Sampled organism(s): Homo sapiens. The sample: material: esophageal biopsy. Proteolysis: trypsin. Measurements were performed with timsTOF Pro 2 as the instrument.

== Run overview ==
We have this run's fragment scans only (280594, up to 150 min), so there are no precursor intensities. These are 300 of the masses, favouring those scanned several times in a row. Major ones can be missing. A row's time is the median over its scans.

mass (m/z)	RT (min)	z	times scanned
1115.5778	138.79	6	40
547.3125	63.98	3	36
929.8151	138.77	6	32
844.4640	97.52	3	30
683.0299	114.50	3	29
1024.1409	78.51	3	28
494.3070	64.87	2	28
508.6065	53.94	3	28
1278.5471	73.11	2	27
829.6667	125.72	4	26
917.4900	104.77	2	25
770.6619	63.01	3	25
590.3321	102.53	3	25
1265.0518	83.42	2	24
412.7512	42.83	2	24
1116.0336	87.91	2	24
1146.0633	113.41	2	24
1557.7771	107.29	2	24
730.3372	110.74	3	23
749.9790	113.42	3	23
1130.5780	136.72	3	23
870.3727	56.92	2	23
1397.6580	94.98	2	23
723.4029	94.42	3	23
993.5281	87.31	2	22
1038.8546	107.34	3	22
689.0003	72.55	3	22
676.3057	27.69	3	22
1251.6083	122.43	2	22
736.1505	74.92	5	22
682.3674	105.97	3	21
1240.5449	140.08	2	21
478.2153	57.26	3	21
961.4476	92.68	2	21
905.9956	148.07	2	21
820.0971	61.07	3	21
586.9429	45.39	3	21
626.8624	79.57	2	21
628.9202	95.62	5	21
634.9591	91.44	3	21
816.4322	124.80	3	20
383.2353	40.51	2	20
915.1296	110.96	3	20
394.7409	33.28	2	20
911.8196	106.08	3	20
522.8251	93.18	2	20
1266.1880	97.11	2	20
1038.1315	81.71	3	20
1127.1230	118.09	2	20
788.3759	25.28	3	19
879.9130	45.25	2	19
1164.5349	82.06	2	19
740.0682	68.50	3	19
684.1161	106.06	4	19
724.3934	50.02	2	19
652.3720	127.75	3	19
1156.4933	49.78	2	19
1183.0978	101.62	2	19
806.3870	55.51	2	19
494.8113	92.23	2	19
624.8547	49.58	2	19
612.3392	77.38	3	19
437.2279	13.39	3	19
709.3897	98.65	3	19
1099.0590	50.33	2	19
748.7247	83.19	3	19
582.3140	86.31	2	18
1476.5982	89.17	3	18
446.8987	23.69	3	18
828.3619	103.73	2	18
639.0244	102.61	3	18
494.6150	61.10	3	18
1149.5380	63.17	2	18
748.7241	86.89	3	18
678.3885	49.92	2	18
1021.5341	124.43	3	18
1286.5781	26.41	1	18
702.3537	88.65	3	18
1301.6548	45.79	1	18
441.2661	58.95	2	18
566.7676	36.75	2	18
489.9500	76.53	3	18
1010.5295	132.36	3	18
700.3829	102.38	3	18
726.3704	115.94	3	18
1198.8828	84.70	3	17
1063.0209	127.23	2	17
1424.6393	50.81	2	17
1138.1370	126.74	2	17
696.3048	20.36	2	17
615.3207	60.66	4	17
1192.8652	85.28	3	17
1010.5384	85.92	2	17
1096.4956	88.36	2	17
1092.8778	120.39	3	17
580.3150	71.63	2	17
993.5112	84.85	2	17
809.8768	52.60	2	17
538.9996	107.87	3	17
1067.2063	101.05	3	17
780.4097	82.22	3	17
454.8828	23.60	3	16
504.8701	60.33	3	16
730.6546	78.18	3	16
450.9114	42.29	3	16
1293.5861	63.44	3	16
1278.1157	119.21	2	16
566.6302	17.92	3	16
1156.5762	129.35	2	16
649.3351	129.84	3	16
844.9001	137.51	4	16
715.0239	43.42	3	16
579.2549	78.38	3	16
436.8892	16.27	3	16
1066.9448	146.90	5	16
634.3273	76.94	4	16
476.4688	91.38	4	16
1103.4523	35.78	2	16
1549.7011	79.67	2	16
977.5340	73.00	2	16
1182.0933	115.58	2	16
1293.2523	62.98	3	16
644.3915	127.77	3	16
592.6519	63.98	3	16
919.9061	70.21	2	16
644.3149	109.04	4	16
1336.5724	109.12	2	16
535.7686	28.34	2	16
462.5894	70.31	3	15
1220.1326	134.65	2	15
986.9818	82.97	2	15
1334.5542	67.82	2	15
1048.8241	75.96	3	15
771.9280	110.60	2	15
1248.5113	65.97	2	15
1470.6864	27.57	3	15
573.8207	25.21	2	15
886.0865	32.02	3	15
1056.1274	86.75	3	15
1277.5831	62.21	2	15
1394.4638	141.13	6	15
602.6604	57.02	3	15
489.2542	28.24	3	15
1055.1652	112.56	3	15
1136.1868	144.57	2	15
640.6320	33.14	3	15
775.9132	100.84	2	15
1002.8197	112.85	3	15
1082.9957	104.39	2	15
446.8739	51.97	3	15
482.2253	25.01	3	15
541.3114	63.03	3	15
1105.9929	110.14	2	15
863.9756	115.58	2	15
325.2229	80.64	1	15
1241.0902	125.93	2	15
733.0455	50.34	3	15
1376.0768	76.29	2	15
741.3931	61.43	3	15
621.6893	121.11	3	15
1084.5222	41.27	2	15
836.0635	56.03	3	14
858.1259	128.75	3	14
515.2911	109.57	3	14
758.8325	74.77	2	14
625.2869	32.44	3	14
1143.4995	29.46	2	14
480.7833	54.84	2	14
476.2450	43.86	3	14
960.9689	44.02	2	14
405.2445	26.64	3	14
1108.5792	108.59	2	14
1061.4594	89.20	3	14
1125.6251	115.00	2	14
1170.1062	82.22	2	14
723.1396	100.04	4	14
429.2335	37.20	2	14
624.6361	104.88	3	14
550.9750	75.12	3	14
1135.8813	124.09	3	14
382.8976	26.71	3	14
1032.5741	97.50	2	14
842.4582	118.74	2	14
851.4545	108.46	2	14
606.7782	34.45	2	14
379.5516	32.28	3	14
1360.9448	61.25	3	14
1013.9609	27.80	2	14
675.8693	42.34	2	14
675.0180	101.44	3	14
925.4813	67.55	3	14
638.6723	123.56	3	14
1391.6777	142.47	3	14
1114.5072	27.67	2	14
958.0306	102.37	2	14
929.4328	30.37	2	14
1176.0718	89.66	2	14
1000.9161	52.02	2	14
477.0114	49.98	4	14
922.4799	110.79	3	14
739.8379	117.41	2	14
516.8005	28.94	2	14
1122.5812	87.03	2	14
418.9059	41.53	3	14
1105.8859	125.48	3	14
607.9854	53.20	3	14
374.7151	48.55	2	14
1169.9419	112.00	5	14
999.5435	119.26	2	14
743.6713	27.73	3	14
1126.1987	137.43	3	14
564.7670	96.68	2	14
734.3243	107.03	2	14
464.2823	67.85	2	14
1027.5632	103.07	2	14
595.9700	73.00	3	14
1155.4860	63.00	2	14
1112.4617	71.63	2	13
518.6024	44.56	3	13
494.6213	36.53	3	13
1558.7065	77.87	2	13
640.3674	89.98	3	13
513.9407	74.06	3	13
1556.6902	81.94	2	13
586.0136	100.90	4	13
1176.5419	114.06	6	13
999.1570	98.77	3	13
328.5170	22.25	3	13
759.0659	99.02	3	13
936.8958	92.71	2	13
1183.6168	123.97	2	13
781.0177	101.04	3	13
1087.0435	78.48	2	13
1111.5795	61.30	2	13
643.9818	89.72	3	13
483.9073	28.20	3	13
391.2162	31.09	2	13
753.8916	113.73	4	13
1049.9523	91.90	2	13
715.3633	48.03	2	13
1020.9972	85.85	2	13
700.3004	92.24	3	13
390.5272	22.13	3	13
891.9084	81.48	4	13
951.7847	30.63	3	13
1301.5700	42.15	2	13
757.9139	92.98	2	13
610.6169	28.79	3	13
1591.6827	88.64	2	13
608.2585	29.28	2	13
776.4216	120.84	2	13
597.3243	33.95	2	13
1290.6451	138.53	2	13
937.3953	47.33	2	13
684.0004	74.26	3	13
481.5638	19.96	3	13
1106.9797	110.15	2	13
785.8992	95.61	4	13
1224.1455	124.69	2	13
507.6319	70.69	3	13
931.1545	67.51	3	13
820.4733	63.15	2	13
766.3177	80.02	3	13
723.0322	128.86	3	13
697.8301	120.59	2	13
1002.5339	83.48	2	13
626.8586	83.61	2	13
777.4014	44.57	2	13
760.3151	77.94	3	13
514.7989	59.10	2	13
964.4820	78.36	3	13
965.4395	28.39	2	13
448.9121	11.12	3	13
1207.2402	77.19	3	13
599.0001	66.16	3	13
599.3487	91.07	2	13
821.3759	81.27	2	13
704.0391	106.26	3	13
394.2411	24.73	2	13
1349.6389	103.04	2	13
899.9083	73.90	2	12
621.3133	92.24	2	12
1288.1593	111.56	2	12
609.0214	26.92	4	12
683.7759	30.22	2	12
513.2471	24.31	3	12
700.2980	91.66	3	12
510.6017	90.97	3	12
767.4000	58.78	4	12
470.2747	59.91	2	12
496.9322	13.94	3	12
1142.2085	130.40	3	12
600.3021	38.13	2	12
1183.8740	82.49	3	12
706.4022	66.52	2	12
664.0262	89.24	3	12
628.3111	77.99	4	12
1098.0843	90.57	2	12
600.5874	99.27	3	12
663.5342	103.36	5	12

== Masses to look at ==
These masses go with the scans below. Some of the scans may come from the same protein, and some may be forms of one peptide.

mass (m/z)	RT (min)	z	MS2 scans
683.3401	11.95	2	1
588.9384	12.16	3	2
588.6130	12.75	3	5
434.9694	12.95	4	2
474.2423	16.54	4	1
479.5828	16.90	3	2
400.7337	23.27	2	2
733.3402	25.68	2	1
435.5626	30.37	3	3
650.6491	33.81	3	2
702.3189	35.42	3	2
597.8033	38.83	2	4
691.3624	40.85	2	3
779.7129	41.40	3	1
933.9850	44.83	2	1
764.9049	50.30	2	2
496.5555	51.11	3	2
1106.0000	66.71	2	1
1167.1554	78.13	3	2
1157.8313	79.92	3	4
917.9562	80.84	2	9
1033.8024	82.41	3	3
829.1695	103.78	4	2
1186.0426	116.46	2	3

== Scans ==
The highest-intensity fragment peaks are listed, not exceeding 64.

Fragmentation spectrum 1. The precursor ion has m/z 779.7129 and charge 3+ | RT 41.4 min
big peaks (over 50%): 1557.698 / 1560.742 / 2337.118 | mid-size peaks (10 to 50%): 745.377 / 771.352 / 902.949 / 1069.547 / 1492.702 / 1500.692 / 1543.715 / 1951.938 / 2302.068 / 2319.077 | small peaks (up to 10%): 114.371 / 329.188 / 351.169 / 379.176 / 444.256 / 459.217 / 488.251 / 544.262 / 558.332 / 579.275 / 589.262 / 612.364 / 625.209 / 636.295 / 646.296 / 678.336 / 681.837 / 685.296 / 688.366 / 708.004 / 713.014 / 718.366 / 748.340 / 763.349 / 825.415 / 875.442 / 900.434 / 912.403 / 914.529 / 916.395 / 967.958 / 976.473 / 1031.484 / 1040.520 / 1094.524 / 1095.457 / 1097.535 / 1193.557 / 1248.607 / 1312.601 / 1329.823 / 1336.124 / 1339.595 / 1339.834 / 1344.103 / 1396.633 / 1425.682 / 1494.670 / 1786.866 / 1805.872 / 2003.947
Peptide matches: {"EAGQFGQGVHHTLEQAGKEADK": "possible, 60%"}
Explained peaks: y(7)-NH3++ = 351.169, b(13)++ = 681.837, y(20)+++ = 713.014, y(7)+ = 718.366, y(17)++ = 902.949, y(18)-NH3++ = 967.958, y(18)++ = 976.473, y(19)-H2O++ = 1031.484, y(19)++ = 1040.520, y(17)-H2O+ = 1786.866, y(18)+ = 1951.938, precursor+ = 2337.118

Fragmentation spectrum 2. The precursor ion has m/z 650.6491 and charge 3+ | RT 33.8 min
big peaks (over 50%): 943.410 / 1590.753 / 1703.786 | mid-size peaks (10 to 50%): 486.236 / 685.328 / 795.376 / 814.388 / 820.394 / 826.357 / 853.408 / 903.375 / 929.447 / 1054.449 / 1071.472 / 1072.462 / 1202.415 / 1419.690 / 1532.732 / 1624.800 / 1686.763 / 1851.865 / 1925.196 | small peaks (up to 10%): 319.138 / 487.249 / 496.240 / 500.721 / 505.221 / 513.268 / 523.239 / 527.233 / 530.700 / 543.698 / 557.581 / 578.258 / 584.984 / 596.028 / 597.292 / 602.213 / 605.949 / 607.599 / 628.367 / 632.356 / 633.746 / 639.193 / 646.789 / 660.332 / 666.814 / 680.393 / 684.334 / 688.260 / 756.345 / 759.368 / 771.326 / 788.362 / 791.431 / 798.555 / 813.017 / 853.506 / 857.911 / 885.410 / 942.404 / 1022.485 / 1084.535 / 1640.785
Peptide matches: {"VFNGLSNM(ox)GSHTGKELDK": "probable, 90%"}
Explained peaks: int(FNG) = 319.138, y(5)+ = 632.356, y(12)++ = 666.814, b(15)++ = 788.362, y(15)++ = 795.376, y(14)+ = 1532.732, b(16)-CH4SO+ = 1624.800, y(16)-NH3+ = 1686.763, y(16)+ = 1703.786

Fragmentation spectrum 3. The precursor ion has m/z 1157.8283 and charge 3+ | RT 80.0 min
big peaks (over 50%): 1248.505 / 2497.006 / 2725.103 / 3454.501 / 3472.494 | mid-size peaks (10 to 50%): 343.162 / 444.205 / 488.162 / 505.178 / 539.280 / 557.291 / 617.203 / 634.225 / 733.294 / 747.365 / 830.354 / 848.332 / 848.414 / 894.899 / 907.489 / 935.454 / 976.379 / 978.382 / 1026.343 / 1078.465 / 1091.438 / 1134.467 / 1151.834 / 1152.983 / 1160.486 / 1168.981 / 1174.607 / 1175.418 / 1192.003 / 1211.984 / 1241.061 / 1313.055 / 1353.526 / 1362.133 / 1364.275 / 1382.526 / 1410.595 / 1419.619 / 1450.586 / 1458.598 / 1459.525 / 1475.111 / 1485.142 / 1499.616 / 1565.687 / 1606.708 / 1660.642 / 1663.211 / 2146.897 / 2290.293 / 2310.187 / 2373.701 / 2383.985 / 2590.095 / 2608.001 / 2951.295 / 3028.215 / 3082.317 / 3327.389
Peptide matches: {"DNLTLW(kyn)TSDM(ox)QGDGEEQNKEALQDVEDENQ": "probable, 90%"}
Explained peaks: b(3)+ = 343.162, b(4)+ = 444.205, y(4)-NH3+ = 488.162, b(5)-H2O+ = 539.280, b(5)+ = 557.291, y(5)-NH3+ = 617.203, y(5)+ = 634.225, y(6)+ = 733.294, b(6)+ = 747.365, y(7)+ = 848.332, b(7)+ = 848.414, y(15)++ = 894.899, b(8)+ = 935.454, y(8)+ = 976.379, precursor-H2O+++ = 1151.834, y(10)+ = 1160.486, b(21)++ = 1192.003, b(25)-H2O++ = 1410.595, b(25)++ = 1419.619, b(26)-H2O++ = 1475.111, b(29)++ = 1663.211, y(19)+ = 2146.897, y(24)+ = 2725.103, y(26)+ = 3028.215, b(27)+ = 3082.317

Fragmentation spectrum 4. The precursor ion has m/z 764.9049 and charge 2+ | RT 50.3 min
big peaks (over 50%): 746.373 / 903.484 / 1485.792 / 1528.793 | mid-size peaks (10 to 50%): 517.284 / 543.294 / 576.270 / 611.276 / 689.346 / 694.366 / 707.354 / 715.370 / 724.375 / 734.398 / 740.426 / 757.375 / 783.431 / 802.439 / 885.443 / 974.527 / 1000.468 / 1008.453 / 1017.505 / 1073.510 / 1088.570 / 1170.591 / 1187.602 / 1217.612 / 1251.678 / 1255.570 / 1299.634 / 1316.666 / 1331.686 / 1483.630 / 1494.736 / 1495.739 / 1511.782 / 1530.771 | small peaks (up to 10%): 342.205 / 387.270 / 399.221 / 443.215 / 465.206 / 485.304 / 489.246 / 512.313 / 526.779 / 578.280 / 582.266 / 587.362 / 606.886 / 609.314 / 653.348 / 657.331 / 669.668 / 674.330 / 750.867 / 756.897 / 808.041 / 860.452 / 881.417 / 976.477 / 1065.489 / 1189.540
Peptide matches: {"VIEGINR(cit)GLSNAER": "confident, 99%"}
Explained peaks: b(3)+ = 342.205, b(4)+ = 399.221, y(4)+ = 489.246, b(5)+ = 512.313, y(5)+ = 576.270, b(6)-NH3+ = 609.314, y(6)+ = 689.346, y(13)++ = 715.370, y(7)+ = 746.373, b(7)+ = 783.431, y(8)-H2O+ = 885.443, y(9)-NH3+ = 1000.468, y(9)+ = 1017.505, y(11)-NH3+ = 1170.591, y(11)+ = 1187.602, y(12)-NH3+ = 1299.634, y(12)+ = 1316.666, precursor+ = 1528.793

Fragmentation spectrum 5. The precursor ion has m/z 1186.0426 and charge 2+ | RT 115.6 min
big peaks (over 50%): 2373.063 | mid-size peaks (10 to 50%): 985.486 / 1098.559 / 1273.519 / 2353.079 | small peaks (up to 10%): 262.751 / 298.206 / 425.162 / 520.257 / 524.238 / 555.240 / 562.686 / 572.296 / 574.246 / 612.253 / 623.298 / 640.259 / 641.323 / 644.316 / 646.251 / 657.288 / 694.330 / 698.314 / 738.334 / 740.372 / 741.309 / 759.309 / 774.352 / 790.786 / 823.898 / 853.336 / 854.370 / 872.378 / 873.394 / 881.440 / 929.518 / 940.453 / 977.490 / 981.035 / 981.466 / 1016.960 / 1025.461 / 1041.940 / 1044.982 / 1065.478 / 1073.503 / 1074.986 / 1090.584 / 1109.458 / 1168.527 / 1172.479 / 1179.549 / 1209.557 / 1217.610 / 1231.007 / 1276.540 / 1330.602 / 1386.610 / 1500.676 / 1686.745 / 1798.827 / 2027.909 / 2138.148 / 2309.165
Peptide matches: {"QLSYHKNNLHDPM(ox)SGGWGEGK": "possible, 60%"}
Explained peaks: b(6)-NH3+ = 740.372, b(8)+ = 985.486, y(19)++ = 1065.478, b(9)+ = 1098.559, b(10)-H2O+ = 1217.610, y(12)+ = 1273.519, y(13)+ = 1386.610, y(14)+ = 1500.676

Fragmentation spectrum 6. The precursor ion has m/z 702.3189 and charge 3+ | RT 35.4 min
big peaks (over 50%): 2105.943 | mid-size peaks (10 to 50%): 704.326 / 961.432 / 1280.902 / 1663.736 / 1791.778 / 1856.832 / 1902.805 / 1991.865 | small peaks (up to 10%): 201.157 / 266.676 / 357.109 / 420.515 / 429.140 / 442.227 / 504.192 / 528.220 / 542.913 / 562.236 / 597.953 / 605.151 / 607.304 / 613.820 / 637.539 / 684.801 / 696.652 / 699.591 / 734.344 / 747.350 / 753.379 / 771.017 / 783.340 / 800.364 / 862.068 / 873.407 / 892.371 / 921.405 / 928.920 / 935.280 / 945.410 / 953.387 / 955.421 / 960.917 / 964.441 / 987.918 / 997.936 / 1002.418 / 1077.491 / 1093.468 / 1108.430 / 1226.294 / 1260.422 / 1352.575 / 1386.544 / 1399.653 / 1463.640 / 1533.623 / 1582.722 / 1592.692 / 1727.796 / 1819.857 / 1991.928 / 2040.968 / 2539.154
Peptide matches: {"LAEQAERYDEM(ox)VESM(diox)KK": "unlikely, 35%"}
Explained peaks: b(4)+ = 442.227, precursor-NH3+++ = 696.652, y(6)+ = 753.379, y(15)-CH4SO++ = 928.920, y(15)++ = 960.917, y(16)-NH3++ = 987.918, b(11)+ = 1352.575, y(11)-CH4SO+ = 1399.653, y(11)+ = 1463.640, y(12)+ = 1592.692, y(13)+ = 1663.736, y(14)-CH4SO+ = 1727.796, y(14)+ = 1791.778, y(15)-CH4SO+ = 1856.832, y(15)-H2O+ = 1902.805, y(16)+ = 1991.865

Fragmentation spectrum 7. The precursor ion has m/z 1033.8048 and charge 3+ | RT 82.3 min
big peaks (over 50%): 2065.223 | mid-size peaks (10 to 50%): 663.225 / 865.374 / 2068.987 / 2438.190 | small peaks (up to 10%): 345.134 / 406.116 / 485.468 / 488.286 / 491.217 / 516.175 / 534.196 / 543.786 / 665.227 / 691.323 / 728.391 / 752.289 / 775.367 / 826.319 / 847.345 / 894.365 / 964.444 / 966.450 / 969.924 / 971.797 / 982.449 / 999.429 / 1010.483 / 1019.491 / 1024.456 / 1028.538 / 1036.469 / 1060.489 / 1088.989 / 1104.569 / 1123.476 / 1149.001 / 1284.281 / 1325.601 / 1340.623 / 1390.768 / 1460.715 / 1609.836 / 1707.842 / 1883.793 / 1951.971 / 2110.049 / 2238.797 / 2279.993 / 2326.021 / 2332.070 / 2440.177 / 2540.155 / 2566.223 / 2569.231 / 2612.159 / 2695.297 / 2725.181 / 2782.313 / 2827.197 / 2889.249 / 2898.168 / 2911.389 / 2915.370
Peptide matches: {"(ac)-M(ox)ESQEPTESSQNGKQYIISEELISEGK": "possible, 40%"}
Explained peaks: b(4)-H2O+ = 516.175, y(10)-H2O++ = 543.786, b(5)+ = 663.225, y(10)+ = 1104.569, b(23)++ = 1340.623, y(19)+ = 2110.049, y(23)+ = 2566.223

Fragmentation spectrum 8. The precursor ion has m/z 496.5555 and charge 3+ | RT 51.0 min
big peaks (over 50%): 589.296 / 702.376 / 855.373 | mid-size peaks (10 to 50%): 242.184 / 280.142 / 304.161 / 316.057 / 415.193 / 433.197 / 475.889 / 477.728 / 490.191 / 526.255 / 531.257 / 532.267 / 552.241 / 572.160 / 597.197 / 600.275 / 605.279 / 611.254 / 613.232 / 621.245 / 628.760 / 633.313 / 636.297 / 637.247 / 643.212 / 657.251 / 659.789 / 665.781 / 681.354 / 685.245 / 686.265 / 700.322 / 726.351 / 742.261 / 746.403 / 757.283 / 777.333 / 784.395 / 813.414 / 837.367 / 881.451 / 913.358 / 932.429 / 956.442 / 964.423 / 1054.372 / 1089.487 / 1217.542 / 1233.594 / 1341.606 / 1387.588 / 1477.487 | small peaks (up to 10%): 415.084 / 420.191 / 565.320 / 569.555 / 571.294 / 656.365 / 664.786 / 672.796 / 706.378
Peptide matches: {"VAGM(ox)DVELTVEER and an aluminium ion in place of three protons (+23.958 Da), position not fixed by the fragments": "probable, 90%"}
Explained peaks: y(2)+ = 304.161, y(3)-H2O+ = 415.193, y(3)+ = 433.197, b(5)+ = 490.191, y(4)+ = 532.267, y(5)+ = 633.313, b(7)+ = 742.261, y(6)+ = 746.403

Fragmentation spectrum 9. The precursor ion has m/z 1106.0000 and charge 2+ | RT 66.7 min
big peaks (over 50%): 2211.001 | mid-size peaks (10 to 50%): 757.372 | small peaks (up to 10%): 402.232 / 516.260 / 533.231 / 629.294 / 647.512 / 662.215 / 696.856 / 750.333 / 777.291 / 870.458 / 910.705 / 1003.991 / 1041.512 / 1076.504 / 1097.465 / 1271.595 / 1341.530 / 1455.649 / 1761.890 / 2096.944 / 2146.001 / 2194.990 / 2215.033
Peptide matches: {"NGM(ox)TLLMM(diox)GSADALPEEPSAK": "unlikely, 20%", "NGM(ox)TLLM(diox)MGSADALPEEPSAK": "unlikely, 20%"}
Same sequence; the site is what is uncertain.
Explained peaks (top candidate): y(4)+ = 402.232, b(5)+ = 533.231, b(6)-NH3+ = 629.294, y(7)+ = 757.372, y(8)+ = 870.458, precursor-NH3++ = 1097.465, y(13)+ = 1271.595, b(13)+ = 1341.530, y(20)+ = 2096.944

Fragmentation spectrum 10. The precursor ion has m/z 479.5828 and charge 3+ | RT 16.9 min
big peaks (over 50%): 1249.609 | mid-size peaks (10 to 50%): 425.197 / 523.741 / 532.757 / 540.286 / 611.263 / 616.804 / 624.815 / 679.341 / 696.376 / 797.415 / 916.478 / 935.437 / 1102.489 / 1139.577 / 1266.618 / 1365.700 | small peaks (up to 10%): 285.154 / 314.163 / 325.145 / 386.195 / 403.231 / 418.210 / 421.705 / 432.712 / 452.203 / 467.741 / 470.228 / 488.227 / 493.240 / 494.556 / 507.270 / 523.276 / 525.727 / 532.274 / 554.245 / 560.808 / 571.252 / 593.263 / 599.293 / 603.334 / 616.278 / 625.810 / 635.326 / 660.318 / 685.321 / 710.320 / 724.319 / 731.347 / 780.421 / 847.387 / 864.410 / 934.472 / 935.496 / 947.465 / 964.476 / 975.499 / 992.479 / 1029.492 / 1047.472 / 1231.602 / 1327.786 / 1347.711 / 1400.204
Peptide matches: {"AVQGFHTGVHQAGK": "confident, 99%"}
Explained peaks: int(VQG) = 285.154, y(4)-NH3+ = 386.195, y(4)+ = 403.231, y(9)++ = 467.741, y(10)-H2O++ = 532.274, y(10)-NH3++ = 532.757, y(5)+ = 540.286, y(12)-H2O++ = 624.815, y(7)-NH3+ = 679.341, y(7)+ = 696.376, y(8)+ = 797.415, y(9)-H2O+ = 916.478, y(9)+ = 934.472, y(12)-NH3+ = 1249.609, y(12)+ = 1266.618, y(13)-H2O+ = 1347.711, y(13)+ = 1365.700

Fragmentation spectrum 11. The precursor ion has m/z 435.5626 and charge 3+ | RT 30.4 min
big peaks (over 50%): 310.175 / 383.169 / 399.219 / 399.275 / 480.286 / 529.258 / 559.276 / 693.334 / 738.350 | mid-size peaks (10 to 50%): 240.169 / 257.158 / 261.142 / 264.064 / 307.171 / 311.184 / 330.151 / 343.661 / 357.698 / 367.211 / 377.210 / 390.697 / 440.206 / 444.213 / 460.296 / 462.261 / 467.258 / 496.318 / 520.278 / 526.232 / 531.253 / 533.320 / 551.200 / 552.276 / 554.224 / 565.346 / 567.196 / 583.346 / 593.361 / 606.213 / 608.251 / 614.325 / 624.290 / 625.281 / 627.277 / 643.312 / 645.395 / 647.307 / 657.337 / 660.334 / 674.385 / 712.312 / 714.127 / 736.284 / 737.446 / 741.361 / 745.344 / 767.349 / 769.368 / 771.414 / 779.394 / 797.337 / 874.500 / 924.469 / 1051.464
Peptide matches: {"KEAAENS(-h2o)LVAYK": "likely, 80%"}
Explained peaks: y(2)+ = 310.175, y(4)+ = 480.286, b(5)+ = 529.258, y(5)+ = 593.361, b(6)-H2O+ = 625.281, b(6)+ = 643.312, b(7)+ = 712.312, b(9)+ = 924.469

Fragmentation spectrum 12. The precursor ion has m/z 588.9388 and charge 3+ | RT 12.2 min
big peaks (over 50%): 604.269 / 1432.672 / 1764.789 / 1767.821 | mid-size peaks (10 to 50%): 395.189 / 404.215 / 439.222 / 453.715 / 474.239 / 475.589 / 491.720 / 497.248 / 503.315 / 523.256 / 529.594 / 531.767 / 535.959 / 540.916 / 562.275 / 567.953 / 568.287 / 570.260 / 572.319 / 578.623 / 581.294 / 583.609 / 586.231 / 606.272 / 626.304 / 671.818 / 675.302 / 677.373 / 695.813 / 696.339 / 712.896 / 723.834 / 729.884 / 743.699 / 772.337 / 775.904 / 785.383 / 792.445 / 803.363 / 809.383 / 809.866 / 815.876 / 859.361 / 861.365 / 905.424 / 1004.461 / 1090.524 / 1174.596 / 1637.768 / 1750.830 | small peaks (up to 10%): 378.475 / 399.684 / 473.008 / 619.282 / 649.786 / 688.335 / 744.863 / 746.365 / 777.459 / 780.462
Peptide matches: {"FGQGVHHAAGQAGN(deam)EAGR": "likely, 65%"}
Explained peaks: y(12)++ = 570.260, y(6)+ = 604.269, b(6)+ = 626.304, y(7)+ = 675.302, y(14)++ = 688.335, y(8)+ = 803.363, y(17)++ = 809.383, b(9)+ = 905.424, b(11)+ = 1090.524, y(15)+ = 1432.672

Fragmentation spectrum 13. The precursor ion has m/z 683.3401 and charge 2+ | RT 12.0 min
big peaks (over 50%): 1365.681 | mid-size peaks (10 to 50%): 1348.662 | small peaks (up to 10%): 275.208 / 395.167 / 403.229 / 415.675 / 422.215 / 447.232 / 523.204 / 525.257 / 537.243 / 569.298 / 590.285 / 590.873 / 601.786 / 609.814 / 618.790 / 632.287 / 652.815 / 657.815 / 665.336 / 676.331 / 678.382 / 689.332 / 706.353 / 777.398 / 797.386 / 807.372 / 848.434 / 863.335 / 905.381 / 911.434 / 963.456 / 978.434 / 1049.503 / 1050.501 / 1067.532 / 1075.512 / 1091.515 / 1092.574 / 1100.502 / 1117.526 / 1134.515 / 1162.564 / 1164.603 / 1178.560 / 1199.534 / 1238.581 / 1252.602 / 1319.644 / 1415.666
Peptide matches: {"LGQGVNHAADQAGK": "confident, 99%"}
Explained peaks: int(HAAD) = 395.167, y(4)+ = 403.229, int(VNHA) = 422.215, y(11)-H2O++ = 525.257, b(6)+ = 569.298, b(13)-NH3++ = 601.786, b(7)-NH3+ = 689.332, b(7)+ = 706.353, b(8)+ = 777.398, y(8)+ = 797.386, b(9)+ = 848.434, y(9)+ = 911.434, b(10)+ = 963.456, y(11)-H2O+ = 1049.503, y(11)-NH3+ = 1050.501, y(11)+ = 1067.532, b(11)+ = 1091.515, b(12)+ = 1162.564, y(12)-NH3+ = 1178.560, y(13)+ = 1252.602, precursor+ = 1365.681

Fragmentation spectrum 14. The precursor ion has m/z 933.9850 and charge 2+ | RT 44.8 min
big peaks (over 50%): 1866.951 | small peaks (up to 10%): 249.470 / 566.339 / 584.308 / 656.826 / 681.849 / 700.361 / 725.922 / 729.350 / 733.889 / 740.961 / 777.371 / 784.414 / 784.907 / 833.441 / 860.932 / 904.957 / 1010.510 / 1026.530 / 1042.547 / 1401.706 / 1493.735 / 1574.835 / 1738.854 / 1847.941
Peptide matches: {"ALDGINSGITHAGREVEK": "possible, 60%"}
Explained peaks: b(6)+ = 584.308, y(6)-NH3+ = 700.361, y(15)++ = 784.414, b(17)++ = 860.932, y(9)+ = 1026.530

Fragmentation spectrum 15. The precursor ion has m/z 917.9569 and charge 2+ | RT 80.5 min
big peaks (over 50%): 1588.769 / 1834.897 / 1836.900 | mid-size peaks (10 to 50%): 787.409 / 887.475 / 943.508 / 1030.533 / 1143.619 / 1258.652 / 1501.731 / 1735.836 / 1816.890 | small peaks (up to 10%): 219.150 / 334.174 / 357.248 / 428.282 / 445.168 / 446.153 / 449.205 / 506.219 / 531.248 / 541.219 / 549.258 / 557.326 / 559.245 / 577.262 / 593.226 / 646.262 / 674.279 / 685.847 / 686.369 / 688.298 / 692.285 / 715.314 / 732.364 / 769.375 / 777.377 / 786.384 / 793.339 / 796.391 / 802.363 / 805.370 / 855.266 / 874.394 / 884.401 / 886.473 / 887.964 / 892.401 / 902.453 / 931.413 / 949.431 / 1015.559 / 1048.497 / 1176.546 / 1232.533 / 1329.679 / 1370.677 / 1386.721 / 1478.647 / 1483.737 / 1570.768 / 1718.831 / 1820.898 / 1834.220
Peptide matches: no reliable match
A peptide near this m/z would explain some peaks: VFSNGADLSGVTEEAPLK, charge 2, m/z 917.46; its peaks: b(3)+ = 334.174, y(3)+ = 357.248, y(5)+ = 557.326, y(6)+ = 686.369, y(9)+ = 943.508, y(11)+ = 1143.619, y(12)+ = 1258.652

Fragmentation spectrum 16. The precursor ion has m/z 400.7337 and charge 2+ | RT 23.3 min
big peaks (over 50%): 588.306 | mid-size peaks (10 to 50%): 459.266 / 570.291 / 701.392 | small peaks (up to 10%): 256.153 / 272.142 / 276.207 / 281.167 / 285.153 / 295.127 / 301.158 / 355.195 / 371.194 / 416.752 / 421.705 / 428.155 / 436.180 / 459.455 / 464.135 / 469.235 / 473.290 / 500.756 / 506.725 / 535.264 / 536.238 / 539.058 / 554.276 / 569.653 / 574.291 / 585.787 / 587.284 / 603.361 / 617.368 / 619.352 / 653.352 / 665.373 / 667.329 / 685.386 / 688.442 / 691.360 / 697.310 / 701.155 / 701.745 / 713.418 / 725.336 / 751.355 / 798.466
Peptide matches: {"VIEGINR": "probable, 90%"}
Explained peaks: y(4)+ = 459.266, y(5)-H2O+ = 570.291, y(5)+ = 588.306, y(6)+ = 701.392

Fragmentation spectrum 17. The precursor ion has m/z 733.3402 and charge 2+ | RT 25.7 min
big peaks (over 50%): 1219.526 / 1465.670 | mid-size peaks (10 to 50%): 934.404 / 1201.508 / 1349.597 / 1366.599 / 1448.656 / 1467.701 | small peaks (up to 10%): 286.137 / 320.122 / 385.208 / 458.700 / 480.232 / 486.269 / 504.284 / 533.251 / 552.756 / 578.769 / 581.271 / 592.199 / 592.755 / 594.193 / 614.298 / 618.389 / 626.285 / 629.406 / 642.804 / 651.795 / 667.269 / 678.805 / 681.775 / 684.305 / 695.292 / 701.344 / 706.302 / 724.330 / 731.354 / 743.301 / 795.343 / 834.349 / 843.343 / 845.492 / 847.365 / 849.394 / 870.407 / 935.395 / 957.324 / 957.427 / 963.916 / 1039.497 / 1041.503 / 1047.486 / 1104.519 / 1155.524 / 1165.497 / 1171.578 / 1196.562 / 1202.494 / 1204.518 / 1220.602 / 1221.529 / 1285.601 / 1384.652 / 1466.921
Peptide matches: {"VFN(deam)GLSNM(ox)GSHTGK": "likely, 80%"}
Explained peaks: int(N(deam)GL) = 286.137, int(FN(deam)G) = 320.122, y(9)-H2O++ = 458.700, y(11)++ = 552.756, precursor-H2O++ = 724.330, y(8)+ = 847.365, y(9)-CH4SO+ = 870.407, y(9)+ = 934.404, y(10)+ = 1047.486, y(11)+ = 1104.519, y(12)-H2O+ = 1201.508, y(12)-NH3+ = 1202.494, y(12)+ = 1219.526, y(13)-NH3+ = 1349.597, y(13)+ = 1366.599, precursor+ = 1465.670

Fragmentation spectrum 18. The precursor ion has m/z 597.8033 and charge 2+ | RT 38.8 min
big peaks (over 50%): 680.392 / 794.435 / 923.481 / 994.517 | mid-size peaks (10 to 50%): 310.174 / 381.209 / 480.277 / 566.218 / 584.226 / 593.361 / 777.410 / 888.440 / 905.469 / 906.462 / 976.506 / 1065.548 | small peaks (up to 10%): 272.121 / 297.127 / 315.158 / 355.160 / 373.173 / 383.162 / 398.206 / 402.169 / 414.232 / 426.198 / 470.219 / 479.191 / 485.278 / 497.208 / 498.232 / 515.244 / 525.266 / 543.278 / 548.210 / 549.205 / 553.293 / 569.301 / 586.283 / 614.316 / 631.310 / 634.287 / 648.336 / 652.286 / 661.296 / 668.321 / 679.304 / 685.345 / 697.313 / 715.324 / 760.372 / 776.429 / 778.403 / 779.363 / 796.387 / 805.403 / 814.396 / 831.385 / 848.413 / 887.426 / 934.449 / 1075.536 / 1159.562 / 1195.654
Peptide matches: {"EAAENSLVAYK": "confident, 99%"}
Explained peaks: b(3)+ = 272.121, y(2)+ = 310.174, y(3)+ = 381.209, int(NSLV) = 414.232, y(4)+ = 480.277, b(6)-H2O+ = 584.226, y(5)+ = 593.361, y(6)+ = 680.392, b(7)-H2O+ = 697.313, b(7)+ = 715.324, y(7)-H2O+ = 776.429, y(7)-NH3+ = 777.410, y(7)+ = 794.435, b(8)-H2O+ = 796.387, b(8)+ = 814.396, y(8)-H2O+ = 905.469, y(8)-NH3+ = 906.462, y(8)+ = 923.481, y(9)-H2O+ = 976.506, y(9)+ = 994.517, y(10)+ = 1065.548

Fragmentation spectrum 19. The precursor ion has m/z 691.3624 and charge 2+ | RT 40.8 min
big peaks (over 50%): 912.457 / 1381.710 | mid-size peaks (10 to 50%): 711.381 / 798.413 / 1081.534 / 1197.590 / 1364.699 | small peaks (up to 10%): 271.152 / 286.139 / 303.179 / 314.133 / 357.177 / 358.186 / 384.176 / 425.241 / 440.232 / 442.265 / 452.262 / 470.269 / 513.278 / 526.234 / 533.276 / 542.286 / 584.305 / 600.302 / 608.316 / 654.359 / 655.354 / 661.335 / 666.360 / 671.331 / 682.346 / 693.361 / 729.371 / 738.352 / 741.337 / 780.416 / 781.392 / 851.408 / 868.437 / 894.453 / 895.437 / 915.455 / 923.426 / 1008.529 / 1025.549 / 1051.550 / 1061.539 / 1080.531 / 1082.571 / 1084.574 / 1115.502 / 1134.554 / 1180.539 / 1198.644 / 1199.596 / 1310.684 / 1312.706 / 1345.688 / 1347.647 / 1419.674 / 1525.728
Peptide matches: {"ALDGINSGITHAGR": "confident, 99%"}
Explained peaks: int(LDG) = 286.139, y(3)+ = 303.179, b(4)+ = 357.177, y(4)+ = 440.232, a(5)+ = 442.265, b(5)+ = 470.269, y(10)++ = 513.278, y(11)-NH3++ = 533.276, b(6)+ = 584.305, y(6)+ = 654.359, b(7)+ = 671.331, precursor-H2O++ = 682.346, y(7)+ = 711.381, y(8)-H2O+ = 780.416, y(8)-NH3+ = 781.392, y(8)+ = 798.413, y(9)-H2O+ = 894.453, y(9)-NH3+ = 895.437, y(9)+ = 912.457, y(10)-NH3+ = 1008.529, y(10)+ = 1025.549, b(11)-H2O+ = 1061.539, y(11)+ = 1082.571, y(12)+ = 1197.590, y(13)+ = 1310.684, precursor+ = 1381.710

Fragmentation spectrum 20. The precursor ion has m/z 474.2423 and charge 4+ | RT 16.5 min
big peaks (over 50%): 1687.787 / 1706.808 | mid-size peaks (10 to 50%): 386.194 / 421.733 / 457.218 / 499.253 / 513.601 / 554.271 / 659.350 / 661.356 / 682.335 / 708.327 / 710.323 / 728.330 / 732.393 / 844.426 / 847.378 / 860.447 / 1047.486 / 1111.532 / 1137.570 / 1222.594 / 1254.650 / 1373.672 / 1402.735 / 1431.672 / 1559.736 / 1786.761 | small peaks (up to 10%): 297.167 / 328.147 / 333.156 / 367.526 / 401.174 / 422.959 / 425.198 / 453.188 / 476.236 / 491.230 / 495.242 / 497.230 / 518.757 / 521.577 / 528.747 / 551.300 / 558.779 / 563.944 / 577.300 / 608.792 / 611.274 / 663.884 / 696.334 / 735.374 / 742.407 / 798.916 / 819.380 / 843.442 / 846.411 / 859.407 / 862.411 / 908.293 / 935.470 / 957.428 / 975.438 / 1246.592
Peptide matches: {"AVQGFHTGVHQAGKEAEK": "probable, 90%"}
Explained peaks: int(QGF) = 333.156, y(4)+ = 476.236, y(9)++ = 499.253, y(14)+++ = 513.601, y(11)++ = 577.300, b(12)-NH3++ = 608.792, y(6)+ = 661.356, y(7)+ = 732.393, y(8)+ = 860.447, y(12)+ = 1254.650, y(13)-H2O+ = 1373.672, y(16)-NH3+ = 1706.808

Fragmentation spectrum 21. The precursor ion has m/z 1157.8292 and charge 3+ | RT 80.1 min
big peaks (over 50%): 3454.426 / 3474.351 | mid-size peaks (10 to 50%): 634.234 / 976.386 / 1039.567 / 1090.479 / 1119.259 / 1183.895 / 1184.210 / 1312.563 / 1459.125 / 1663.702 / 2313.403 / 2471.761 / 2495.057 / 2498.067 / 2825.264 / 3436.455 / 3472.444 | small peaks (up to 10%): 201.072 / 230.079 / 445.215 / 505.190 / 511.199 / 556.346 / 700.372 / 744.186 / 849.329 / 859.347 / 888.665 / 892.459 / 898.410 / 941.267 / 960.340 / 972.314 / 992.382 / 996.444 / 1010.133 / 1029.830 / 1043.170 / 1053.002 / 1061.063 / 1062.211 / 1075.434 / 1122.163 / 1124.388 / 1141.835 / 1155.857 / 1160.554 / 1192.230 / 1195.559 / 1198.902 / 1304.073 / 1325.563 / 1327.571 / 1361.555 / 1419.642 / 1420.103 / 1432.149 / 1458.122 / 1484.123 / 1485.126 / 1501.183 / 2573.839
Peptide matches: {"DNLTLW(kyn)TSDM(ox)QGDGEEQNKEALQDVEDENQ": "unlikely, 35%"}
Explained peaks: b(2)+ = 230.079, y(4)+ = 505.190, y(5)+ = 634.234, y(8)+ = 976.386, b(23)-NH3++ = 1304.073, b(23)++ = 1312.563, b(11)+ = 1325.563, b(24)-NH3++ = 1361.555, b(25)++ = 1419.642, b(26)++ = 1484.123

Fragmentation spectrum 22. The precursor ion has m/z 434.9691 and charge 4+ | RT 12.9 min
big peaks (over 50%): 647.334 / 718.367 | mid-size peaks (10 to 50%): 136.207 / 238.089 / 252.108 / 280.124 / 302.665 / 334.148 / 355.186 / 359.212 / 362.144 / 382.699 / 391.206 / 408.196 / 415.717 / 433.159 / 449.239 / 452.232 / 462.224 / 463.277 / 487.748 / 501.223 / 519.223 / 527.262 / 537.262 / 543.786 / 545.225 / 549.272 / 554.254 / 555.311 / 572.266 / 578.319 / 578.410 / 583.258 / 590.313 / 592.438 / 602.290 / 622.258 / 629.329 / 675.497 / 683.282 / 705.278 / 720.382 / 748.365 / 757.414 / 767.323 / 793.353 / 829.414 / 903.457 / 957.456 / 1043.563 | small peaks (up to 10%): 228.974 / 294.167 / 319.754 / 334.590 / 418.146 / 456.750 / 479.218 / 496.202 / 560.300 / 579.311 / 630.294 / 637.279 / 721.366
Peptide matches: {"LGHGVNNAAGQAGKEADK": "probable, 90%"}
Explained peaks: int(GHG) = 252.108, int(HGVN) = 408.196, y(9)++ = 452.232, y(4)+ = 462.224, y(10)++ = 487.748, b(12)-NH3++ = 537.262, b(6)-H2O+ = 560.300, y(5)+ = 590.313, y(6)-H2O+ = 629.329, y(6)+ = 647.334, y(7)+ = 718.367, y(8)-NH3+ = 829.414, y(9)+ = 903.457, y(10)-NH3+ = 957.456

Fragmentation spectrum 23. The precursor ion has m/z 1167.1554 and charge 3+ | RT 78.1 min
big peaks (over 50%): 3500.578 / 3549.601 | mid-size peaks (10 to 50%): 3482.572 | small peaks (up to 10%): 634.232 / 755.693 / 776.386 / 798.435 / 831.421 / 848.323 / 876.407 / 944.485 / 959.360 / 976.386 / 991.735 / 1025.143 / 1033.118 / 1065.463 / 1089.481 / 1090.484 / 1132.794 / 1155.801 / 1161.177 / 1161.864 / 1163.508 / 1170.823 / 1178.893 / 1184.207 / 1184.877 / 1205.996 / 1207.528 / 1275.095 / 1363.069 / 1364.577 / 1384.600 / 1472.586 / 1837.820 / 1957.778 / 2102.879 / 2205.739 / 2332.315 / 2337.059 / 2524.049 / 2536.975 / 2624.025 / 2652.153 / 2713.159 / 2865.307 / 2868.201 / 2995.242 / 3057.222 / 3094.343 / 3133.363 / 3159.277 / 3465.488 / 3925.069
Peptide matches: {"DNLTLW(diox)TSDM(ox)QGDGEEQNKEALQDVEDENQ": "unlikely, 35%"}
Explained peaks: y(5)+ = 634.232, y(7)+ = 848.323, b(7)+ = 876.407, y(8)-NH3+ = 959.360, y(8)+ = 976.386, y(9)+ = 1089.481, y(9)+ isotope = 1090.484, b(21)++ = 1205.996, y(24)++ = 1363.069, b(22)+ = 2524.049, y(22)+ = 2536.975, y(23)+ = 2624.025, b(23)+ = 2652.153, b(26)+ = 2995.242

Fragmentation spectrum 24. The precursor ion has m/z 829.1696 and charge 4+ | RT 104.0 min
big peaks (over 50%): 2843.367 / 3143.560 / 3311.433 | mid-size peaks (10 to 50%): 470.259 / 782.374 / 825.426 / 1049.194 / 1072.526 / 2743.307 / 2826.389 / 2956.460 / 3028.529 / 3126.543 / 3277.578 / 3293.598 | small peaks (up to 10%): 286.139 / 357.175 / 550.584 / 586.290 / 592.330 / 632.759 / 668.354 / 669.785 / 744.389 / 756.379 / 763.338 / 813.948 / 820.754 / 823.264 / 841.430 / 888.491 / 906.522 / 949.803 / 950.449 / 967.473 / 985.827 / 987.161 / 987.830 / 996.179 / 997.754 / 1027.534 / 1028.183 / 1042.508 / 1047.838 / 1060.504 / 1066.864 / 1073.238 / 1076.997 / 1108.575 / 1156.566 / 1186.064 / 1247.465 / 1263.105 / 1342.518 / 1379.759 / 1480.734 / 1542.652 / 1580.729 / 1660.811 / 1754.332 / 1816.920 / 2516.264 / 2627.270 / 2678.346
Peptide matches: {"ALDGINSGITHAGREVEKVFNGLSNM(ox)GSHTGK as its M+1 isotope": "possible, 50%", "ALDGINSGITH(ox)AGREVEKVFNGLSNMGSHTGK as its M+1 isotope": "unlikely, 5%"}
Same sequence; the site is what is uncertain.
Explained peaks (top candidate): int(LDG) = 286.139, b(4)+ = 357.175, b(5)+ = 470.259, y(6)+ = 586.290, b(9)+ = 841.430, y(22)++ = 1186.064, y(27)+ = 2843.367, y(28)+ = 2956.460

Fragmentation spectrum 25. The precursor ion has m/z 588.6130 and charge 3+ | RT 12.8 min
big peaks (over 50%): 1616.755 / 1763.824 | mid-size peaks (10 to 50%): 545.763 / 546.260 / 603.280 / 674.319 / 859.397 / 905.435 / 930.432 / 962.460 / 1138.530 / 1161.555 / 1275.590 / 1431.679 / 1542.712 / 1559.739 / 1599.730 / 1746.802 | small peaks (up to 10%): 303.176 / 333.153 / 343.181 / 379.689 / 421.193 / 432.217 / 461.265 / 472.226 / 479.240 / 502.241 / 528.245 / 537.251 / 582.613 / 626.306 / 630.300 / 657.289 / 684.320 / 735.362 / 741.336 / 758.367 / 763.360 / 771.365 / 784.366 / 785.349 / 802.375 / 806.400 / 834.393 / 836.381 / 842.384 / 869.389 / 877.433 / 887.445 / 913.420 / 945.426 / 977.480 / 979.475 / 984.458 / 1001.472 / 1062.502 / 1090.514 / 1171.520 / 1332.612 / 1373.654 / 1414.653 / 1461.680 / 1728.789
Peptide matches: {"FGQGVHHAAGQAGNEAGR": "confident, 99%"}
Explained peaks: y(3)+ = 303.176, b(3)+ = 333.153, y(9)-H2O++ = 421.193, y(4)+ = 432.217, y(5)-H2O+ = 528.245, b(11)-NH3++ = 537.251, b(11)++ = 545.763, y(5)+ = 546.260, precursor-H2O+++ = 582.613, y(6)+ = 603.280, b(6)+ = 626.306, y(7)-NH3+ = 657.289, y(7)+ = 674.319, a(7)+ = 735.362, b(7)+ = 763.360, y(16)-H2O++ = 771.365, y(8)-H2O+ = 784.366, y(8)-NH3+ = 785.349, y(8)+ = 802.375, a(8)+ = 806.400, b(8)+ = 834.393, y(9)+ = 859.397, a(9)+ = 877.433, b(9)+ = 905.435, y(10)+ = 930.432, b(10)-NH3+ = 945.426, b(10)+ = 962.460, y(11)+ = 1001.472, b(11)+ = 1090.514, y(12)+ = 1138.530, b(12)+ = 1161.555, y(13)+ = 1275.590, b(14)+ = 1332.612, y(15)-NH3+ = 1414.653, y(15)+ = 1431.679, y(16)-NH3+ = 1542.712, y(16)+ = 1559.739, y(17)-NH3+ = 1599.730, y(17)+ = 1616.755, precursor+ = 1763.824

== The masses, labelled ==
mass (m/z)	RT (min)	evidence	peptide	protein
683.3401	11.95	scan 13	LGQGVNHAADQAGK	SBSN
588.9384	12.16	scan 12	FGQGVHHAAGQAGN(deam)EAGR (uncertain)	SBSN, if the peptide is right
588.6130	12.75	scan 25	FGQGVHHAAGQAGNEAGR	SBSN
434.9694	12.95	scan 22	LGHGVNNAAGQAGKEADK	a variant or close relative of SBSN
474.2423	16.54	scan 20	AVQGFHTGVHQAGKEAEK	SBSN
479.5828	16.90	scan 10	AVQGFHTGVHQAGK	SBSN
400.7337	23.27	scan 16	VIEGINR	SBSN
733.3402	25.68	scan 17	VFN(deam)GLSNM(ox)GSHTGK (uncertain)	SBSN, if the peptide is right
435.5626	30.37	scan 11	KEAAENS(-h2o)LVAYK (uncertain)	YWHAE, if the peptide is right
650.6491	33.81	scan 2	VFNGLSNM(ox)GSHTGKELDK	SBSN
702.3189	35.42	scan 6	LAEQAERYDEM(ox)VESM(diox)KK (only a guess)	YWHAE, if the peptide is right
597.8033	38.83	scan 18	EAAENSLVAYK	YWHAE
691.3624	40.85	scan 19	ALDGINSGITHAGR	SBSN
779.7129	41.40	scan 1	EAGQFGQGVHHTLEQAGKEADK (uncertain)	SBSN, if the peptide is right
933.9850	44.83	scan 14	ALDGINSGITHAGREVEK (uncertain)	SBSN, if the peptide is right
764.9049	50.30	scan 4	VIEGINR(cit)GLSNAER	SBSN
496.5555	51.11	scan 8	VAGM(ox)DVELTVEER with an aluminium ion in place of three protons (+23.958 Da) (unlocalised)	YWHAE
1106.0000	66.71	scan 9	NGM(ox)TLLMM(diox)GSADALPEEPSAK (only a guess)	USP14, if the peptide is right
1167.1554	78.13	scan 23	DNLTLW(diox)TSDM(ox)QGDGEEQNKEALQDVEDENQ (only a guess)	YWHAE, if the peptide is right
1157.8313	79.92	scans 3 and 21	DNLTLW(kyn)TSDM(ox)QGDGEEQNKEALQDVEDENQ	YWHAE
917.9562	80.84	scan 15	unknown	-
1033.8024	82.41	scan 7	(ac)-M(ox)ESQEPTESSQNGKQYIISEELISEGK (only a guess)	NUDT5, if the peptide is right
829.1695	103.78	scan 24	ALDGINSGITHAGREVEKVFNGLSNM(ox)GSHTGK as its M+1 isotope (only a guess)	SBSN, if the peptide is right
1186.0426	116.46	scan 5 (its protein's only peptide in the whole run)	QLSYHKNNLHDPM(ox)SGGWGEGK (uncertain)	APBB1, if the peptide is right (rests on one peptide)

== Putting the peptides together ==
- Scans 2, 4, 10, 13, 16, 19, 20, 22 and 25: 9 peptides of Suprabasin (SBSN, Q6UWP8) or of its close relatives. Scans 1, 12, 14, 17 and 24 may belong here too.
- Scans 3, 8 and 18: 3 peptides of 14-3-3 protein epsilon (YWHAE, P62258). These scans cover residues 30-42, 143-153 and 226-255 of its 255 residues. Scans 6, 11, 21 and 23 may belong here too.